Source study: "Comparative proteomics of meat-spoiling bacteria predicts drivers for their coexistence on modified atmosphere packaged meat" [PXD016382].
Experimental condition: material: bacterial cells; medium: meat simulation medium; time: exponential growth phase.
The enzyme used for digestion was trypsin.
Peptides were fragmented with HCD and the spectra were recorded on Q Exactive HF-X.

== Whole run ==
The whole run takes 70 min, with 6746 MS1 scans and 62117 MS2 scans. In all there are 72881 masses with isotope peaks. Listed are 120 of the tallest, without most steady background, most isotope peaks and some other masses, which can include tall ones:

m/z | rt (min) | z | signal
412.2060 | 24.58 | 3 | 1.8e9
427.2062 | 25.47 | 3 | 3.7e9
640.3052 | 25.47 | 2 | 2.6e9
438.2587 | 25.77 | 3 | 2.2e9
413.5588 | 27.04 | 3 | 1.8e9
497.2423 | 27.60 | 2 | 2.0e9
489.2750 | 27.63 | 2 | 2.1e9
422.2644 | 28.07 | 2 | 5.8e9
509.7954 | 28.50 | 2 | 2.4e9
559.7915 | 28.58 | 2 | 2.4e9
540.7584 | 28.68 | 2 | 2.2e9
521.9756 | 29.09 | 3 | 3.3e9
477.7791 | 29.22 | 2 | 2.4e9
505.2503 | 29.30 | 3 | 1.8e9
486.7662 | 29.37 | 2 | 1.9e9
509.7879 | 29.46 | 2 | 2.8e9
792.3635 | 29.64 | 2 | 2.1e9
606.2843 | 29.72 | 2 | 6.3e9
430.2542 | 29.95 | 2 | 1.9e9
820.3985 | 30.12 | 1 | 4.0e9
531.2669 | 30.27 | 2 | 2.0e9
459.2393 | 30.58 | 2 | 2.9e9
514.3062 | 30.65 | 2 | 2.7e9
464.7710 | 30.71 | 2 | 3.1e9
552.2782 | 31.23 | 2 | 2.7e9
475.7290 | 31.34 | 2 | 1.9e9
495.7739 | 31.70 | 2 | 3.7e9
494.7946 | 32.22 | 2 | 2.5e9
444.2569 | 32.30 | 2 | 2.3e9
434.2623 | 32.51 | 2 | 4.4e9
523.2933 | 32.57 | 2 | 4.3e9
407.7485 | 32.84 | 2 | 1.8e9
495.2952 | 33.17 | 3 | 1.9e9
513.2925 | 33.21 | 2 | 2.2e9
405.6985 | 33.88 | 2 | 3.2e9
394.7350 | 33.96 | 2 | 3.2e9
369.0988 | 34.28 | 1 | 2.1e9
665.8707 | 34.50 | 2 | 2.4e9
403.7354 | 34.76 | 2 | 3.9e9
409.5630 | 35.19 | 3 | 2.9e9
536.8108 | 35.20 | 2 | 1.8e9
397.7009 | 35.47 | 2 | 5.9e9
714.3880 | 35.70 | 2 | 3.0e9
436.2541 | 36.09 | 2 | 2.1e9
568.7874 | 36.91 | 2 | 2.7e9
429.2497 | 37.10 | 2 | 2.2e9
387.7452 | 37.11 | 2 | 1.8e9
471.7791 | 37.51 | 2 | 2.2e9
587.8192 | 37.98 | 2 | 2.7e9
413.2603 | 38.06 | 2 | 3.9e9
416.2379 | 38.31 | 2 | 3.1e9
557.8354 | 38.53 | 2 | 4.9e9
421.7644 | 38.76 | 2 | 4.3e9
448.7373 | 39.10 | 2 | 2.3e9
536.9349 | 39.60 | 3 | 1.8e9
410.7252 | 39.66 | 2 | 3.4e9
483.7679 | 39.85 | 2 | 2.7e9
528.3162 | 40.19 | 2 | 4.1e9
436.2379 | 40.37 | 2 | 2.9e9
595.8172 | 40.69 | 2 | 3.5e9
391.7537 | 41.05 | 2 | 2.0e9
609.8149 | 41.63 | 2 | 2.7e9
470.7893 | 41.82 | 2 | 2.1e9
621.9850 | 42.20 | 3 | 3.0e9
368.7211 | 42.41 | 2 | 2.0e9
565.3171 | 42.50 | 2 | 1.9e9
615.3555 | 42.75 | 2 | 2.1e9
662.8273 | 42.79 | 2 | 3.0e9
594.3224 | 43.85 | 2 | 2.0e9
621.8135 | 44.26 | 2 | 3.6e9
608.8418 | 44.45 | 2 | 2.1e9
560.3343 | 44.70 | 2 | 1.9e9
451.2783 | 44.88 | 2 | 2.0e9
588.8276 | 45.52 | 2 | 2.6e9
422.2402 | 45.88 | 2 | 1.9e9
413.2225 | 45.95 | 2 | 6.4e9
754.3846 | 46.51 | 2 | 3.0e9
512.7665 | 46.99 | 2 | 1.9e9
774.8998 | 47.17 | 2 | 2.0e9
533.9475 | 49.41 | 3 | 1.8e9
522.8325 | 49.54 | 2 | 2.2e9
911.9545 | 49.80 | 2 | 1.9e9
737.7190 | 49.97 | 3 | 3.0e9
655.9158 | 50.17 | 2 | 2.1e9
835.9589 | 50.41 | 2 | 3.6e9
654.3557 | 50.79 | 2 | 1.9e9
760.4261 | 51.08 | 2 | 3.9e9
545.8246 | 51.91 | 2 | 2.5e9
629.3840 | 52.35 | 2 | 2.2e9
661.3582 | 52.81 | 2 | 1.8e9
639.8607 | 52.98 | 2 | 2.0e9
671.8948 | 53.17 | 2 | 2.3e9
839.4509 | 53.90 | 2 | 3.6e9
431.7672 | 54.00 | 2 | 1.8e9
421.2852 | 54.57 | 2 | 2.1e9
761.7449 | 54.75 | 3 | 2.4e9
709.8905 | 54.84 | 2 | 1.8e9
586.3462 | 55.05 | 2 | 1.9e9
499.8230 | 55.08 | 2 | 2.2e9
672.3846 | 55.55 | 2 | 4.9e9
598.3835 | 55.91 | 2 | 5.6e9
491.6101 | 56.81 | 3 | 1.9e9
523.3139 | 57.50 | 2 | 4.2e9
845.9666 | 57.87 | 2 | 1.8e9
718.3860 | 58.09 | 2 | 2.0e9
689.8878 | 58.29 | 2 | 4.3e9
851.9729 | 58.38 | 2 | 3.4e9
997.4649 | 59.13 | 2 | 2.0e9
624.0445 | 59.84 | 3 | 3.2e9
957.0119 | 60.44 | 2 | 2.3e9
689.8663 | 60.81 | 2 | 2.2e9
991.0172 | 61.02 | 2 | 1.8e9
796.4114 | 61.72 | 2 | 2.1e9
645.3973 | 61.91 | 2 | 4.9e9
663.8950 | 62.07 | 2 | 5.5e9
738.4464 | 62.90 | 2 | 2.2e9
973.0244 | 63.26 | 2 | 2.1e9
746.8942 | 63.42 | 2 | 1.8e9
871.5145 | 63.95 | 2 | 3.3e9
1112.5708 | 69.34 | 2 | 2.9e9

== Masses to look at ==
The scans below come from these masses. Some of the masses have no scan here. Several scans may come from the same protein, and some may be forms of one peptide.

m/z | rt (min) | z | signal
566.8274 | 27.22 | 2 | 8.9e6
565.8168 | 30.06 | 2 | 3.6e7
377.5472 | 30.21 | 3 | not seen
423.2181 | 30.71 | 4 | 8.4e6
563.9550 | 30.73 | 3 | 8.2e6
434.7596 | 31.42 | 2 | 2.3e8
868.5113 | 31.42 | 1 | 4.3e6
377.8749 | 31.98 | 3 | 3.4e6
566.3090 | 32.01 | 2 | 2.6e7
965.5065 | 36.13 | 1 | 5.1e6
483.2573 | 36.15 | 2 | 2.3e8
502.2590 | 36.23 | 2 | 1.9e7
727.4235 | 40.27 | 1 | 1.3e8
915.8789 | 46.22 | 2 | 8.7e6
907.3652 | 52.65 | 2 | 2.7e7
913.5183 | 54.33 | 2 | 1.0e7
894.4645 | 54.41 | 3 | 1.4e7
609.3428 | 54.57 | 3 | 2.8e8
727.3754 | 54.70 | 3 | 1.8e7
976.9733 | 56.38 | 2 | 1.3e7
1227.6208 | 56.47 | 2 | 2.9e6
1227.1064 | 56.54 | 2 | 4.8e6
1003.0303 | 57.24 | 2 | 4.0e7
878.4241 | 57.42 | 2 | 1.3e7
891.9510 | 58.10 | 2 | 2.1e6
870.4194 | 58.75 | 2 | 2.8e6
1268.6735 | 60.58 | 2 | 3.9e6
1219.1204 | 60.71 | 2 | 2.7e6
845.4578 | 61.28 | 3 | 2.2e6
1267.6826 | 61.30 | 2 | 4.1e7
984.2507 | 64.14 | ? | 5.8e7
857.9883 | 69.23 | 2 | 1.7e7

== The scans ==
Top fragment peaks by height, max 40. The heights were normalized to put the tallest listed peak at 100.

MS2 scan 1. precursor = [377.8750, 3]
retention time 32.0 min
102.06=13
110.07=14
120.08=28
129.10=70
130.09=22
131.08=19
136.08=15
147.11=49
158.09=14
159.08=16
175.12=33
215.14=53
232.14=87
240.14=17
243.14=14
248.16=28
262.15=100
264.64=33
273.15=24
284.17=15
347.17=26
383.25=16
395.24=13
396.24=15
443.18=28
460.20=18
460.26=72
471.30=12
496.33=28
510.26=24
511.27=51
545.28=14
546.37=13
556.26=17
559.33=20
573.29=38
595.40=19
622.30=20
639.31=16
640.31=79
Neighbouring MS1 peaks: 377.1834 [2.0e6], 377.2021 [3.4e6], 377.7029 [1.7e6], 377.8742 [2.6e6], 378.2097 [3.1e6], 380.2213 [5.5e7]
Sequence: KGC[+57.0215]NIVLN[+0.9840]GR
How sure: 99%
Labelled peaks: 232.14 y2; 460.26 y4; 573.29 b5; 175.12 y1; 443.18 b4-NH3; 347.17 y3; 559.33 y5; 460.20 b4; 556.26 b5-NH3; 158.09 y1-NH3

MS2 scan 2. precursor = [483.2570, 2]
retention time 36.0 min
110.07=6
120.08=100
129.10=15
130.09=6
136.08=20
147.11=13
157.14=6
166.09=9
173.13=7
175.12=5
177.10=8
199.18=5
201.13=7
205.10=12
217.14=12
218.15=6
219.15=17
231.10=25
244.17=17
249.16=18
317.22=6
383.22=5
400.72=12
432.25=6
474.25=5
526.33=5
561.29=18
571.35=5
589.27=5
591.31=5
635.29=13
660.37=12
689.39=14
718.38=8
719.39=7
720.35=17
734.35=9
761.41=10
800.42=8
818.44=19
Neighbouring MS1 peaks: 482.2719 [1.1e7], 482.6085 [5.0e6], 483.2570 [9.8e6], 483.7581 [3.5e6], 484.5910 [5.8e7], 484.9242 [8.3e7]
Sequence: FGTVEDVAK
How sure: 99%
Labelled peaks: 120.08 F immonium; 818.44 y8; 561.29 y5; 129.10 y1-H2O; 147.11 y1; 400.72 y8-H2O++; 660.37 y6; 205.10 b2; 761.41 y7; 800.42 y8-H2O; 177.10 a2; 201.13 y2-NH3; 218.15 y2; 432.25 y4; 130.09 y1-NH3; 317.22 y3; 474.25 p-H2O++

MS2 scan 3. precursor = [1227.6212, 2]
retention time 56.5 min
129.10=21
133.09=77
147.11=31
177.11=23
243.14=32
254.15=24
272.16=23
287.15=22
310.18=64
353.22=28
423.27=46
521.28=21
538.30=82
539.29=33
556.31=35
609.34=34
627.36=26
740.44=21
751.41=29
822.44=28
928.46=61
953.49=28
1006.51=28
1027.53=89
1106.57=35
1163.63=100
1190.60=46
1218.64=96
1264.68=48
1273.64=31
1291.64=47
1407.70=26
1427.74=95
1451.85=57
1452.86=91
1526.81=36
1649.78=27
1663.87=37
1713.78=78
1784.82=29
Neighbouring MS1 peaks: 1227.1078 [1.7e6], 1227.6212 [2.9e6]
Sequence: GITVNAIAPGFIETDM[+15.9949]TDELSDK with an M+1 precursor
How sure: 50%
Also possible: GITVNAIAP[+15.9949]GFIETDMTDELSDK with an M+1 precursor 5%
Same sequence; the site is what is uncertain.
Labelled peaks (best match): 538.30 b6-H2O; 1713.78 y15; 556.31 b6; 539.29 b6-NH3; 147.11 y1; 1784.82 y16; 353.22 b4-H2O; 1649.78 y15-CH4SO; 254.15 b3-H2O; 272.16 b3; 740.44 b8; 129.10 y1-H2O

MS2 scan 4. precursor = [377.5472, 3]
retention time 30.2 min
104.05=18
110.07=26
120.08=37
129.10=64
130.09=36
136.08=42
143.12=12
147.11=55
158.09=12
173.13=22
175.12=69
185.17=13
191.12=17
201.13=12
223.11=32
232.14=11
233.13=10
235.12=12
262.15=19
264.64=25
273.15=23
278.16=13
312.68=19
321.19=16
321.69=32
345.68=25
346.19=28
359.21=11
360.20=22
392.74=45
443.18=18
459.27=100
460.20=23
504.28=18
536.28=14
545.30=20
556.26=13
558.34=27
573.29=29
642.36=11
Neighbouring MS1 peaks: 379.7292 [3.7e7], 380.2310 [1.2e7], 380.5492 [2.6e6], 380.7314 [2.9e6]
Relative to scan 1, the neutral mass is about 0.98 Da lighter. Recurring here: that scan's b4, b5, y1 and y2. Moved by the same mass: that scan's y3 to 346.19, y4 to 459.27, y5 to 558.34.
Sequence: KGC[+57.0215]NIVLNGR
How sure: 99%
Labelled peaks: 459.27 y4; 175.12 y1; 573.29 b5; 346.19 y3; 558.34 y5; 460.20 b4; 443.18 b4-NH3; 556.26 b5-NH3; 158.09 y1-NH3; 232.14 y2

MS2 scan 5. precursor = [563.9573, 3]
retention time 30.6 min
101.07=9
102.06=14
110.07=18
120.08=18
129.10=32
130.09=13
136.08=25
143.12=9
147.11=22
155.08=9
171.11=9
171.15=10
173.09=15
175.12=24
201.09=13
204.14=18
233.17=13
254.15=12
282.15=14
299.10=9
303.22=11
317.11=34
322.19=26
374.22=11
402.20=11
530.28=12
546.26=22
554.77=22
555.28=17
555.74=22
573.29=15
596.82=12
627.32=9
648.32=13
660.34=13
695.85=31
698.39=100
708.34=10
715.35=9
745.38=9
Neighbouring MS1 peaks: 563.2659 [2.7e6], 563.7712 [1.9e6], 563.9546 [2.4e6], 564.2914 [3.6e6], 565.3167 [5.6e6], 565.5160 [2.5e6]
Sequence: EAVAFNHYGKPEAEK
How sure: 90%
Labelled peaks: 129.10 y1-H2O; 695.85 y12++; 136.08 Y immonium; 147.11 y1; 120.08 F immonium; 110.07 H immonium; 555.28 y5-H2O; 573.29 y5; 173.09 a2; 102.06 a1; 282.15 b3-H2O; 660.34 y11++; 130.09 y1-NH3; 201.09 b2; 745.38 y13++

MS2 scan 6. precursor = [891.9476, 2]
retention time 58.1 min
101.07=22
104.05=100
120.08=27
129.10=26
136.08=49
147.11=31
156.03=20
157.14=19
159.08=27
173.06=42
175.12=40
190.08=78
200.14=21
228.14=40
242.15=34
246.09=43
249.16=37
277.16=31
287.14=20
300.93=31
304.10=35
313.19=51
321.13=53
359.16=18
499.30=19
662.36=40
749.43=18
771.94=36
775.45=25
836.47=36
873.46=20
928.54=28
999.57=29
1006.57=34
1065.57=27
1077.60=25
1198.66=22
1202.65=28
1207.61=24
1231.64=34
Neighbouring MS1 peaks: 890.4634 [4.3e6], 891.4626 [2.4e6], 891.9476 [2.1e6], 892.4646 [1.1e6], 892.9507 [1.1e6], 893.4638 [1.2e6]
Sequence: YITGQVINIDGGMVMNG with an M+1 precursor
How sure: 90%
Labelled peaks: 104.05 M immonium; 190.08 y2; 321.13 y3; 136.08 Y immonium; 246.09 internal-GGM; 173.06 y2-NH3; 662.36 b6; 249.16 a2; 304.10 y3-NH3; 1231.64 b12; 277.16 b2; 775.45 b7; 101.07 Q immonium; 287.14 internal-TGQ

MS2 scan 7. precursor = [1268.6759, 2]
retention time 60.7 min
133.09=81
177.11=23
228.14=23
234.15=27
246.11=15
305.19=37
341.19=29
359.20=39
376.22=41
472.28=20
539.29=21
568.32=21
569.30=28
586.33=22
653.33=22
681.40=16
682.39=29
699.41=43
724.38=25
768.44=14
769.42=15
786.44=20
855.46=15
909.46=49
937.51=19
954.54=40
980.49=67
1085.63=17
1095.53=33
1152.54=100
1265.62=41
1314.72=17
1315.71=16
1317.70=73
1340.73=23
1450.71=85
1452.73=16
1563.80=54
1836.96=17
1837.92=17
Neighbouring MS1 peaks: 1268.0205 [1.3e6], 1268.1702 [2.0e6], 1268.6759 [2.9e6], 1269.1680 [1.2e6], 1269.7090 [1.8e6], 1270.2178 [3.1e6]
Sequence: SGTIINLSSVIGQIGN[+0.9840]AGQANYAASK with an M+1 precursor
How sure: 90%
Labelled peaks: 1152.54 y12; 1450.71 y15; 980.49 y10; 1563.80 y16; 909.46 y9; 699.41 b7; 1265.62 y13; 376.22 y4; 954.54 b10-H2O; 359.20 b4; 305.19 y3; 1095.53 y11; 682.39 b7-NH3; 341.19 b4-H2O; 569.30 b6-NH3; 234.15 y2; 724.38 y7; 228.14 internal-IN; 586.33 b6; 653.33 y6; 539.29 y5; 568.32 b6-H2O; 472.28 b5; 786.44 b8; 1836.96 y19; 1085.63 b11; 681.40 b7-H2O; 246.11 b3; 769.42 b8-NH3; 855.46 b9-H2O; 768.44 b8-H2O

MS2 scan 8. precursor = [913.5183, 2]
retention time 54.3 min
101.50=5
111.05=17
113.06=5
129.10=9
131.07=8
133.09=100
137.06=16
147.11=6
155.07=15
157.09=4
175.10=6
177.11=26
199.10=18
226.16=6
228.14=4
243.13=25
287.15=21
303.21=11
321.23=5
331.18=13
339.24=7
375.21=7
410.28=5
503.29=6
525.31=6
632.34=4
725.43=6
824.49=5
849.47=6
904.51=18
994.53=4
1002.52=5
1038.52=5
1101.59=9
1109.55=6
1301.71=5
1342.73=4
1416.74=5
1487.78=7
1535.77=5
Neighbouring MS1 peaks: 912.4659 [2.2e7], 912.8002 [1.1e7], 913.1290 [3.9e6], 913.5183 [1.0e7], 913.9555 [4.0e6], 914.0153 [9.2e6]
Sequence: KPIADTVVQEIEAEGVK
How sure: 90%
Labelled peaks: 904.51 p-H2O++; 303.21 y3; 1101.59 y10; 129.10 y1-H2O; 1487.78 y14; 339.24 b3; 525.31 b5; 725.43 b7; 147.11 y1; 226.16 b2; 849.47 y16++; 503.29 y5; 1002.52 y9; 410.28 b4; 321.23 b3-H2O; 1301.71 y12; 824.49 b8; 1416.74 y13; 632.34 y6

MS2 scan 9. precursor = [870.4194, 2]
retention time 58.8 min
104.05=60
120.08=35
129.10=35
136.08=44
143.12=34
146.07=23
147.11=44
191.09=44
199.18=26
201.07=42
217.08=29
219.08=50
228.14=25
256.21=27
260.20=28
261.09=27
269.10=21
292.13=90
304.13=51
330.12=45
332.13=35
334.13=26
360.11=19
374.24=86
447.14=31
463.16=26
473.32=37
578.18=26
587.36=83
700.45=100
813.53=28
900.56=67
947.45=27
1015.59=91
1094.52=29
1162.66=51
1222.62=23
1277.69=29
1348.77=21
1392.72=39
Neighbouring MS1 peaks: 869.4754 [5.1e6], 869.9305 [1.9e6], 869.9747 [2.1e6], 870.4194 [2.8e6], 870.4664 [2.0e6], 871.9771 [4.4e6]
Sequence: MSEDDFDSILNVNLK
How sure: 90%
Labelled peaks: 700.45 y6; 1015.59 y9; 374.24 y3; 587.36 y5; 900.56 y8; 104.05 M immonium; 1162.66 y10; 219.08 b2; 330.12 b3-H2O; 191.09 a2; 147.11 y1; 201.07 b2-H2O; 1392.72 y12; 473.32 y4; 120.08 F immonium; 129.10 y1-H2O; 447.14 internal-SEDD; 217.08 internal-SE; 1277.69 y11; 813.53 y7; 260.20 y2; 463.16 b4; 578.18 b5; 228.14 internal-LN; 360.11 internal-EDD

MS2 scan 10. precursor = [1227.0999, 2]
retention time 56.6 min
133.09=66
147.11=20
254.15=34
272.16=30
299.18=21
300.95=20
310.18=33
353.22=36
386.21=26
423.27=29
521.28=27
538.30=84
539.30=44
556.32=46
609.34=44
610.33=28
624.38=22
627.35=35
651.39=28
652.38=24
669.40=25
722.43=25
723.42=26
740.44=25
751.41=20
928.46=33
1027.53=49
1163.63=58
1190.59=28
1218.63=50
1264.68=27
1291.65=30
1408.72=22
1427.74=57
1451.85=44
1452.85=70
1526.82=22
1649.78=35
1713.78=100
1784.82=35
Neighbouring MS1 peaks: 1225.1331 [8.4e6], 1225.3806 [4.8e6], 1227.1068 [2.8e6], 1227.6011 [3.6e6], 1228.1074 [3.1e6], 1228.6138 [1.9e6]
Sequence: GITVNAIAPGFIETDM[+15.9949]TDELSDK
How sure: 60%
Labelled peaks: 1713.78 y15; 538.30 b6-H2O; 556.32 b6; 539.30 b6-NH3; 353.22 b4-H2O; 1649.78 y15-CH4SO; 1784.82 y16; 254.15 b3-H2O; 272.16 b3; 651.39 b7-H2O; 386.21 internal-TVNA; 723.42 b8-NH3; 740.44 b8; 722.43 b8-H2O; 669.40 b7; 652.38 b7-NH3; 299.18 internal-NAI; 147.11 y1
Probable second peptide in the scan: EISLGYQHVYTPIMANVDLYK (2+, m/z 1227.64): 310.18 y2; 423.27 y3; 751.41 y6; 928.46 b8; 1027.53 b9; 1163.63 y10; 1264.68 y11; 1291.65 b11; 1427.74 y12; 1526.82 y13

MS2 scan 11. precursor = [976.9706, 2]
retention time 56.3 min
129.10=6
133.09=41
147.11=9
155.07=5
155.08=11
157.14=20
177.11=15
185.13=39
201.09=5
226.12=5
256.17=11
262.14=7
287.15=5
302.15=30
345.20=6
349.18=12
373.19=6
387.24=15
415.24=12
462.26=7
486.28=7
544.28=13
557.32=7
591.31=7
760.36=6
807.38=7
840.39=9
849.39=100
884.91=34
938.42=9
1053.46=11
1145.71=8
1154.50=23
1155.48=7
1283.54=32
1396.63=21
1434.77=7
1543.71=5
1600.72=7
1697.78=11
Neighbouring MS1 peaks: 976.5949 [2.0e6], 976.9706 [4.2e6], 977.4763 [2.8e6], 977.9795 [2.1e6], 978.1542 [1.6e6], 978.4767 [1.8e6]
Sequence: AIAPGFIETDMTDELSDK
How sure: 99%
Labelled peaks: 849.39 y15++; 185.13 b2; 884.91 y16++; 1283.54 y11; 302.15 internal-PGF; 1154.50 y10; 1396.63 y12; 157.14 a2; 544.28 internal-PGFIE; 415.24 internal-PGFI; 349.18 y3; 155.08 internal-PG; 256.17 b3; 1697.78 y15; 1053.46 y9; 840.39 y15-H2O++; 938.42 y8; 147.11 y1; 1600.72 y14; 557.32 b6; 807.38 y7; 591.31 y5; 262.14 y2; 462.26 y4; 129.10 y1-H2O; 373.19 internal-APGF; 226.12 internal-APG; 1543.71 y13

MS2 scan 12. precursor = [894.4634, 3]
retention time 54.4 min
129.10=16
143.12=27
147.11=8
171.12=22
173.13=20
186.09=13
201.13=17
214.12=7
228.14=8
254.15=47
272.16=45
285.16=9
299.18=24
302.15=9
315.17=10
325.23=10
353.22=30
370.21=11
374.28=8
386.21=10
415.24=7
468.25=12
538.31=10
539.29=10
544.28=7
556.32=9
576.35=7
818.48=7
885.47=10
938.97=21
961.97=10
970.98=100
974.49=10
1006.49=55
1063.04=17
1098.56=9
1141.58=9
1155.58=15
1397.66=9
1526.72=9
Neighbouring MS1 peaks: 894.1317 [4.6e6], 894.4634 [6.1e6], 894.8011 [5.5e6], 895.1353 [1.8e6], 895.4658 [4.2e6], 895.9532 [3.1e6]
Sequence: GITVNAIAPGFIETDM[+15.9949]TDELSDKVK with an M+1 precursor
How sure: 99%
Labelled peaks: 970.98 y17++; 1006.49 y18++; 254.15 b3-H2O; 272.16 b3; 353.22 b4-H2O; 143.12 a2; 299.18 internal-NAI; 171.12 b2; 938.97 y17-CH4SO++; 173.13 internal-TV-CO; 1063.04 y19++; 201.13 internal-TV; 129.10 y1-H2O; 1155.58 y21++; 186.09 internal-NA; 468.25 b5-NH3; 370.21 internal-NAIA; 538.31 b6-H2O; 539.29 b6-NH3; 386.21 internal-TVNA; 315.17 internal-TVN; 974.49 y18-CH4SO++; 961.97 y17-H2O++; 1098.56 y20++; 302.15 internal-PGF; 1526.72 y13; 556.32 b6; 285.16 internal-VNA; 1397.66 y12; 374.28 y3; 147.11 y1; 544.28 internal-PGFIE; 576.35 y5; 818.48 y7; 214.12 internal-VN; 415.24 internal-PGFI

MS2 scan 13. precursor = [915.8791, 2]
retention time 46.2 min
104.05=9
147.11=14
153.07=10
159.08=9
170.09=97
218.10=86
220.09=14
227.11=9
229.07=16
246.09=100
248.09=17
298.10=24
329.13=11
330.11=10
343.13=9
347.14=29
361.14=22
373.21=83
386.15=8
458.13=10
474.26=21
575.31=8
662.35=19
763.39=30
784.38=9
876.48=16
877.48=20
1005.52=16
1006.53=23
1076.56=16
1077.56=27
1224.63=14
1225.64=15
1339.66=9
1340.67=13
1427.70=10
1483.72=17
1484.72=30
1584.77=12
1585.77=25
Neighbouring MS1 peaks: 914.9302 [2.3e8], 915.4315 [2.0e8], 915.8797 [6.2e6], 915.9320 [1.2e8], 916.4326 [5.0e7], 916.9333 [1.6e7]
Sequence: C[+57.0215]HC[+57.0215]FIGDVSDFDC[+57.0215]AK
How sure: 60%
Labelled peaks: 298.10 b2; 147.11 y1; 458.13 b3

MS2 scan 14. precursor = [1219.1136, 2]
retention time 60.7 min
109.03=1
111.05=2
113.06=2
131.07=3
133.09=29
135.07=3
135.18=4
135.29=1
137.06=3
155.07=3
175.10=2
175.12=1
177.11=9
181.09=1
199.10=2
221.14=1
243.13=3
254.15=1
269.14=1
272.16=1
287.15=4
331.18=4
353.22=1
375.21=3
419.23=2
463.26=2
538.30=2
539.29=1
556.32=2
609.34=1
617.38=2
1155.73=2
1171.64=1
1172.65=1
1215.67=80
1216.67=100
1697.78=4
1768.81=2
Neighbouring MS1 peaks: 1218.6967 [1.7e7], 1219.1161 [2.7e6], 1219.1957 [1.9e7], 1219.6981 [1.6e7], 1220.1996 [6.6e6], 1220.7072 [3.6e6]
Sequence: GITVNAIAPGFIETDMTDELSDK
How sure: 60%
Labelled peaks: 1697.78 y15; 538.30 b6-H2O; 1768.81 y16; 556.32 b6; 272.16 b3; 254.15 b3-H2O; 353.22 b4-H2O

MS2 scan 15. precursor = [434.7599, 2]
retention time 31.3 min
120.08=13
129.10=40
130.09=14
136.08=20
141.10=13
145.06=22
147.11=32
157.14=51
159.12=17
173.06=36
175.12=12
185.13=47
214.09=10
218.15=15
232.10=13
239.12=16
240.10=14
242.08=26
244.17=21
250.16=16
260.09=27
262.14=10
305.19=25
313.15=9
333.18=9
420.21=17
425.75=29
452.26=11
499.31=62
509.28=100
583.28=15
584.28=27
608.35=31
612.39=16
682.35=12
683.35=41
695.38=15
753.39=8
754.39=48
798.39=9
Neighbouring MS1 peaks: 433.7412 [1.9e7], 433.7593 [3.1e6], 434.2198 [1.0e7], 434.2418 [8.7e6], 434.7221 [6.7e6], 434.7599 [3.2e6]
Sequence: QQIPLNR
How sure: 90%
Labelled peaks: 499.31 y4; 425.75 p-H2O++; 612.39 y5; 250.16 y4++; 239.12 b2-H2O; 240.10 b2-NH3; 175.12 y1

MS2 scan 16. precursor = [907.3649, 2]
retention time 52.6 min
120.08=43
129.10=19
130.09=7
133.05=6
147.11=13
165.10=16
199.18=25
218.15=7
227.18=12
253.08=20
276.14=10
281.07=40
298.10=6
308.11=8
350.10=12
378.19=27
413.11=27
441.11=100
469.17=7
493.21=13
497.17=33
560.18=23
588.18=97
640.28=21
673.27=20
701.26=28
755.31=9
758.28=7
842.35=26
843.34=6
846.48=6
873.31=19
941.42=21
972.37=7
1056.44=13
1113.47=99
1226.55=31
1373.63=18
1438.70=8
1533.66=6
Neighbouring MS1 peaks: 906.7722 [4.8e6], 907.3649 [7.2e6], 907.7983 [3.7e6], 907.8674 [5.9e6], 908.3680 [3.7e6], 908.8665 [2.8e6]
Sequence: C[+39.9949]HC[+57.0215]FIGDVSDFDC[+57.0215]AK
How sure: 75%
Labelled peaks: 441.11 b3; 1113.47 y10; 588.18 b4; 120.08 F immonium; 281.07 b2; 1226.55 y11; 701.26 b5; 413.11 a3; 378.19 y3; 842.35 y7; 560.18 a4; 941.42 y8; 640.28 y5; 673.27 a5; 253.08 a2; 129.10 y1-H2O; 873.31 b7; 1373.63 y12; 1056.44 y9; 147.11 y1; 493.21 y4; 755.31 y6; 308.11 internal-C[+57.0215]F; 218.15 y2; 758.28 b6; 130.09 y1-NH3; 1533.66 y13; 298.10 internal-HC[+57.0215]; 133.05 C(cam) immonium

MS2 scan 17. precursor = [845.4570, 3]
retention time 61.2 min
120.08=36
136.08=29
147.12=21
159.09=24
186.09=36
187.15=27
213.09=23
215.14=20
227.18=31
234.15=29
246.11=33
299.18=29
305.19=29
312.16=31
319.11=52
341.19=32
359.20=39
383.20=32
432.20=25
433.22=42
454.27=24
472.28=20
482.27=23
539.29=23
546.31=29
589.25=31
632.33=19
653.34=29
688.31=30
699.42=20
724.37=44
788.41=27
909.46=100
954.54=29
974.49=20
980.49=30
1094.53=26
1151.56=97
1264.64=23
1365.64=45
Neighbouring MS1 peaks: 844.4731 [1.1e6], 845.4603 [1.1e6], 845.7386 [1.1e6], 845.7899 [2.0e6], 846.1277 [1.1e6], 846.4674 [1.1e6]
Sequence: SGTIINLSSVIGQIGNAGQANYAASK
How sure: 99%
Labelled peaks: 909.46 y9; 1151.56 y12; 724.37 y7; 359.20 b4; 186.09 internal-GQ; 246.11 b3; 341.19 b4-H2O; 227.18 internal-II; 980.49 y10; 234.15 y2; 954.54 b10-H2O; 305.19 y3; 299.18 internal-IGQ; 653.34 y6; 136.08 Y immonium; 187.15 internal-TI-CO; 1094.53 y11; 454.27 b5-H2O; 1264.64 y13; 539.29 y5; 147.12 y1; 215.14 internal-TI; 699.42 b7; 472.28 b5

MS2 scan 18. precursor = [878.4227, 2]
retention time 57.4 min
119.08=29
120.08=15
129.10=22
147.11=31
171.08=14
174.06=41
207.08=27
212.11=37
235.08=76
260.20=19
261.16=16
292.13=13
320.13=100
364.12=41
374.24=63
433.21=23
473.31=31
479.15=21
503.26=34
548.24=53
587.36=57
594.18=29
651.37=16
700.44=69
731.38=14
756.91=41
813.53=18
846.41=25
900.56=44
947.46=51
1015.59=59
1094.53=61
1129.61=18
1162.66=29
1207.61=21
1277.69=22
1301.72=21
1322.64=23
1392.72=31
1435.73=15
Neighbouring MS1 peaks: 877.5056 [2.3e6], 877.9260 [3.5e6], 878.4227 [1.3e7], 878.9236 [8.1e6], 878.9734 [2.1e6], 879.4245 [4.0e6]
Relative to scan 9, the neutral mass is about 16.01 Da heavier. Recurring here: that scan's y5, y6, y7, y8, y9, y10, y11 and y12. Shifted by that mass: scan 9's b4 to 479.15, b5 to 594.18.
Sequence: M[+15.9949]SEDDFDSILNVNLK
How sure: 99%
Labelled peaks: 235.08 b2; 700.44 y6; 374.24 y3; 1015.59 y9; 587.36 y5; 900.56 y8; 364.12 b3; 473.31 y4; 1392.72 y12; 147.11 y1; 594.18 b5; 1162.66 y10; 207.08 a2; 1277.69 y11; 129.10 y1-H2O; 479.15 b4; 260.20 y2; 813.53 y7; 120.08 F immonium; 171.08 b2-CH4SO

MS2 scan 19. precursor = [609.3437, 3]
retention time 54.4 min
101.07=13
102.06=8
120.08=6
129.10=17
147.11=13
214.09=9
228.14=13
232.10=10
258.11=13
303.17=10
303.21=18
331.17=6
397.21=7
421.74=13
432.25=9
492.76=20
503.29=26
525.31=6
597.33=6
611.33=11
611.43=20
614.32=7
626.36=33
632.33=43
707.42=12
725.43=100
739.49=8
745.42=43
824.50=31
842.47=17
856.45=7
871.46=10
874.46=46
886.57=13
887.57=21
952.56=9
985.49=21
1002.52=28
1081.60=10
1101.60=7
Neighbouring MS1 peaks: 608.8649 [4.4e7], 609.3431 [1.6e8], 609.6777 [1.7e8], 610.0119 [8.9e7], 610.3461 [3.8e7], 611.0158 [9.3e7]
Same neutral mass as scan 8, in a different charge state and at about the same time. The peaks in common include scan 8's b7, b8, y1, y3, y5, y6, y9 and y10.
Sequence: KPIADTVVQEIEAEGVK
How sure: 99%
Labelled peaks: 725.43 b7; 874.46 y8; 632.33 y6; 745.42 y7; 626.36 b6; 824.50 b8; 1002.52 y9; 503.29 y5; 985.49 y9-NH3; 492.76 y9-H2O++; 303.21 y3; 129.10 y1-H2O; 228.14 internal-VQ; 101.07 Q immonium; 258.11 internal-QE; 147.11 y1; 707.42 b7-H2O; 1081.60 b10; 432.25 y4; 952.56 b9; 102.06 E immonium; 856.45 y8-H2O; 1101.60 y10; 614.32 y6-H2O; 397.21 internal-PIAD; 525.31 b5; 597.33 internal-PIADTV
Probable second peptide in the scan: SSGVFQPIILR (2+, m/z 608.87): 232.10 b3; 331.17 b4; 611.43 y5; 739.49 y6; 886.57 y7

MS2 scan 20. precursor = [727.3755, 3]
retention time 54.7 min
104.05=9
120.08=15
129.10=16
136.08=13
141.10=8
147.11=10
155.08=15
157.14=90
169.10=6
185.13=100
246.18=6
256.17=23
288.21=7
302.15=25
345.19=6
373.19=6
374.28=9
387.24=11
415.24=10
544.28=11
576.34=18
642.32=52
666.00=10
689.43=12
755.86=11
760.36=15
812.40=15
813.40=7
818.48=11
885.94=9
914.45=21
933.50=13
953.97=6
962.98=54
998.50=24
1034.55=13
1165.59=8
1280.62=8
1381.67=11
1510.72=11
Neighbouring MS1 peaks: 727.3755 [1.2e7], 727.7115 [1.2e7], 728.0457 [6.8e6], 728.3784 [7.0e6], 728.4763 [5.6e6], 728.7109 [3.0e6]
Relative to scan 11, this peptide measures about 227.18 Da heavier. Shared peaks include that scan's b2, b3 and y1. Shifted by that mass: scan 11's y3 to 576.34 (y5 here), y4 to 689.43 (y6 here), y5 to 818.48 (y7 here), y7 to 1034.55 (y9 here), y8 to 1165.59 (y10 here).
Sequence: AIAPGFIETDMTDELSDKVK
How sure: 99%
Labelled peaks: 185.13 b2; 157.14 a2; 962.98 y17++; 642.32 y17+++; 302.15 internal-PGF; 998.50 y18++; 256.17 b3; 914.45 y16++; 576.34 y5; 129.10 y1-H2O; 120.08 F immonium; 812.40 y14++; 155.08 internal-PG; 933.50 y8; 1034.55 y9; 689.43 y6; 755.86 y13++; 1381.67 y12; 1510.72 y13; 818.48 y7; 544.28 internal-PGFIE; 147.11 y1; 666.00 y18+++; 415.24 internal-PGFI; 885.94 y15++; 104.05 M immonium; 374.28 y3; 1165.59 y10; 1280.62 y11; 141.10 internal-AP-CO; 373.19 internal-APGF; 246.18 y2; 169.10 internal-AP; 953.97 y17-H2O++

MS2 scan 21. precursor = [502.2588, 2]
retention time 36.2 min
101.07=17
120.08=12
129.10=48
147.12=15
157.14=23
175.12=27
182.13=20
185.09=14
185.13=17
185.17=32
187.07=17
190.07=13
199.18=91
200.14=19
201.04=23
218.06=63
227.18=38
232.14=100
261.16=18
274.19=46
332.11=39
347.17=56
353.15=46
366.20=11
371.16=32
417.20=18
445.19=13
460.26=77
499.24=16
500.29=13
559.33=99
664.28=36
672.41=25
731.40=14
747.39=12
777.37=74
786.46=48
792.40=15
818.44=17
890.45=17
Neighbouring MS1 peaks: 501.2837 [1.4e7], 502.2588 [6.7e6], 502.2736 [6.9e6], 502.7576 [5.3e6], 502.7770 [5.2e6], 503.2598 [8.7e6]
Against scan 1, this peptide measures about 128.10 Da lighter. Shared peaks include that scan's y1, y2, y3, y4 and y5. Shifted by that mass: scan 1's b4 to 332.11 (b3 here), b5 to 445.19 (b4 here).
Sequence: GC[+57.0215]NIVLN[+0.9840]GR
How sure: 99%
Labelled peaks: 232.14 y2; 559.33 y5; 460.26 y4; 218.06 b2; 347.17 y3; 786.46 y7; 332.11 b3; 175.12 y1; 672.41 y6; 417.20 a4; 190.07 a2; 445.19 b4

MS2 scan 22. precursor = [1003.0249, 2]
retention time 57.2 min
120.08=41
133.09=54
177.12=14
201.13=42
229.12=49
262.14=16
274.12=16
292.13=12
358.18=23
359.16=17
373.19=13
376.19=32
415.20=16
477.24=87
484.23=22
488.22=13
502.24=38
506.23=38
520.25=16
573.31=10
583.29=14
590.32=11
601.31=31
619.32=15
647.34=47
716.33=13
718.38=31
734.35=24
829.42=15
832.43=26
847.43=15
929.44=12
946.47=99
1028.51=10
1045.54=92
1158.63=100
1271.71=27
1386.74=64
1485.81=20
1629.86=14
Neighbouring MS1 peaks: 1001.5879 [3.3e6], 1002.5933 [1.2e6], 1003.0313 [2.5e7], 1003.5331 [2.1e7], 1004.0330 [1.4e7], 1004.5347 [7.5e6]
Sequence: EVFGSVDILVNNAGITNDK
How sure: 99%
Labelled peaks: 1158.63 y11; 946.47 y9; 1045.54 y10; 477.24 y4; 1386.74 y13; 229.12 b2; 647.34 y6; 201.13 a2; 120.08 F immonium; 502.24 b5-H2O; 376.19 b3; 718.38 y7; 601.31 b6-H2O; 1271.71 y12; 832.43 y8; 734.35 b7; 358.18 b3-H2O; 1485.81 y14; 359.16 y3-NH3; 262.14 y2; 520.25 b5; 274.12 internal-FGS-H2O; 415.20 b4-H2O; 829.42 b8-H2O; 847.43 b8; 619.32 b6; 1629.86 b16; 716.33 b7-H2O; 929.44 y9-NH3; 292.13 internal-FGS; 590.32 y5; 1028.51 y10-NH3

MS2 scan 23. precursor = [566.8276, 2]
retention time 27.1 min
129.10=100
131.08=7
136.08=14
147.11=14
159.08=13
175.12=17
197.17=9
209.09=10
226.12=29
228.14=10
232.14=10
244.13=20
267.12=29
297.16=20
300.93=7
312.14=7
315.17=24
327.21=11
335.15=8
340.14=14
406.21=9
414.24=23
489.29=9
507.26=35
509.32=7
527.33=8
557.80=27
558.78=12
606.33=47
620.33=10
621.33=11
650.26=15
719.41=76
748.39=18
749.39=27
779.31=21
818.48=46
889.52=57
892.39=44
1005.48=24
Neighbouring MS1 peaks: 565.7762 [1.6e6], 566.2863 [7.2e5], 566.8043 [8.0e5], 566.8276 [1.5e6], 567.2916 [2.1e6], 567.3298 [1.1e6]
Sequence: DKAVIVTGSSR
How sure: 99%
Labelled peaks: 719.41 y7; 889.52 y9; 606.33 y6; 818.48 y8; 507.26 y5; 226.12 b2-H2O; 315.17 b3; 414.24 b4; 244.13 b2; 297.16 b3-H2O; 175.12 y1; 159.08 internal-TG; 406.21 y4; 527.33 b5; 509.32 b5-H2O; 131.08 internal-TG-CO
Probable second peptide in the scan: KLLEGEEC[+57.0215]R (2+, m/z 567.29): 335.15 y2; 650.26 y5; 779.31 y6; 892.39 y7; 1005.48 y8

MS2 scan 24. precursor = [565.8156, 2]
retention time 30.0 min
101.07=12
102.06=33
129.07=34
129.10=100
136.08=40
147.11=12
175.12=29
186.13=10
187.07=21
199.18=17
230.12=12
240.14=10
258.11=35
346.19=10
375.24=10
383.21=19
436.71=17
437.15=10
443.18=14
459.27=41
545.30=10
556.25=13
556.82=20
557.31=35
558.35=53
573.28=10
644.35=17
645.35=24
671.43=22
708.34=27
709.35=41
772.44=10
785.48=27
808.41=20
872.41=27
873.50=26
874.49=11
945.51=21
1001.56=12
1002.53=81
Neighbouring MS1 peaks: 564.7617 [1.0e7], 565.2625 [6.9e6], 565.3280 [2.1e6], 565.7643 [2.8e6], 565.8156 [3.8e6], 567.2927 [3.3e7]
The same neutral mass as scan 4, at another charge and at about the same time. The peaks in common include that scan's b5, y1, y3, y4 and y5.
Sequence: KGC[+57.0215]NIVLNGR
How sure: 99%
Labelled peaks: 1002.53 y9; 558.35 y5; 459.27 y4; 557.31 p-NH3++; 175.12 y1; 785.48 y7; 671.43 y6; 945.51 y8; 443.18 b4-NH3; 545.30 a5; 186.13 b2; 346.19 y3; 573.28 b5

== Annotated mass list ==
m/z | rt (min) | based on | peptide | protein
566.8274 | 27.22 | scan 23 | DKAVIVTGSSR | fabG
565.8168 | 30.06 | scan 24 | KGC[+57.0215]NIVLNGR | fabG
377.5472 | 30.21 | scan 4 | KGC[+57.0215]NIVLNGR | fabG
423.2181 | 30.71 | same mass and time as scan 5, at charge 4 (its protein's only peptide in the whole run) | EAVAFNHYGKPEAEK | YlbF family regulator (A0AAW8REM5) (rests on one peptide)
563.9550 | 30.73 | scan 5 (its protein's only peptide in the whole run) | EAVAFNHYGKPEAEK | YlbF family regulator (A0AAW8REM5) (rests on one peptide)
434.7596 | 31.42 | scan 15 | QQIPLNR | fabG
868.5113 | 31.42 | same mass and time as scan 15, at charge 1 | QQIPLNR | fabG
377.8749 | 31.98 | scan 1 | KGC[+57.0215]NIVLN[+0.9840]GR | fabG
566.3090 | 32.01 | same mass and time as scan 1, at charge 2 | KGC[+57.0215]NIVLN[+0.9840]GR | fabG
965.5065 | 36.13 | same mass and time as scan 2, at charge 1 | FGTVEDVAK | fabG
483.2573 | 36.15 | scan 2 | FGTVEDVAK | fabG
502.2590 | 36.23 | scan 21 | GC[+57.0215]NIVLN[+0.9840]GR | fabG
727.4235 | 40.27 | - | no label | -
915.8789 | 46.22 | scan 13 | C[+57.0215]HC[+57.0215]FIGDVSDFDC[+57.0215]AK (uncertain) | fabG, if the peptide is right
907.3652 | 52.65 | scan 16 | C[+39.9949]HC[+57.0215]FIGDVSDFDC[+57.0215]AK (uncertain) | fabG, if the peptide is right
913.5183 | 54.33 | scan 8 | KPIADTVVQEIEAEGVK | fabG
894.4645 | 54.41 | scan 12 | GITVNAIAPGFIETDM[+15.9949]TDELSDKVK with an M+1 precursor | fabG
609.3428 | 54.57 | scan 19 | KPIADTVVQEIEAEGVK | fabG
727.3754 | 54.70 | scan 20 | AIAPGFIETDMTDELSDKVK | fabG
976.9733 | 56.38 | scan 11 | AIAPGFIETDMTDELSDK | fabG
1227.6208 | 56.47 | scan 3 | GITVNAIAPGFIETDM[+15.9949]TDELSDK with an M+1 precursor (uncertain) | fabG, if the peptide is right
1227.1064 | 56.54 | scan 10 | GITVNAIAPGFIETDM[+15.9949]TDELSDK (uncertain) | fabG, if the peptide is right
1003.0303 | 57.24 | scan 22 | EVFGSVDILVNNAGITNDK | fabG
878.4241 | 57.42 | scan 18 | M[+15.9949]SEDDFDSILNVNLK | fabG
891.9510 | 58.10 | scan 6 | YITGQVINIDGGMVMNG with an M+1 precursor | fabG
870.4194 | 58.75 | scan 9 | MSEDDFDSILNVNLK | fabG
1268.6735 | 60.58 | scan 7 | SGTIINLSSVIGQIGN[+0.9840]AGQANYAASK with an M+1 precursor | fabG
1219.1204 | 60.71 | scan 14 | GITVNAIAPGFIETDMTDELSDK (uncertain) | fabG, if the peptide is right
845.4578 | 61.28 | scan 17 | SGTIINLSSVIGQIGNAGQANYAASK | fabG
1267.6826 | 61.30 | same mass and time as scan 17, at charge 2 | SGTIINLSSVIGQIGNAGQANYAASK | fabG
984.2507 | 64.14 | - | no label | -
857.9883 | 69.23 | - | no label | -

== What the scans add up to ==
- Scans 1, 2, 4, 6, 7, 8, 9, 11, 12, 15, 17, 18, 19, 20, 21, 22, 23 and 24: 13 peptides of 3-oxoacyl-[acyl-carrier-protein] reductase (fabG, A0AAW8RB06). These scans cover residues 5-15, 28-54, 77-95, 100-114, 132-157, 175-199, 204-219 and 229-245 of its 245 residues. Scans 3, 10, 13, 14 and 16 may belong here too.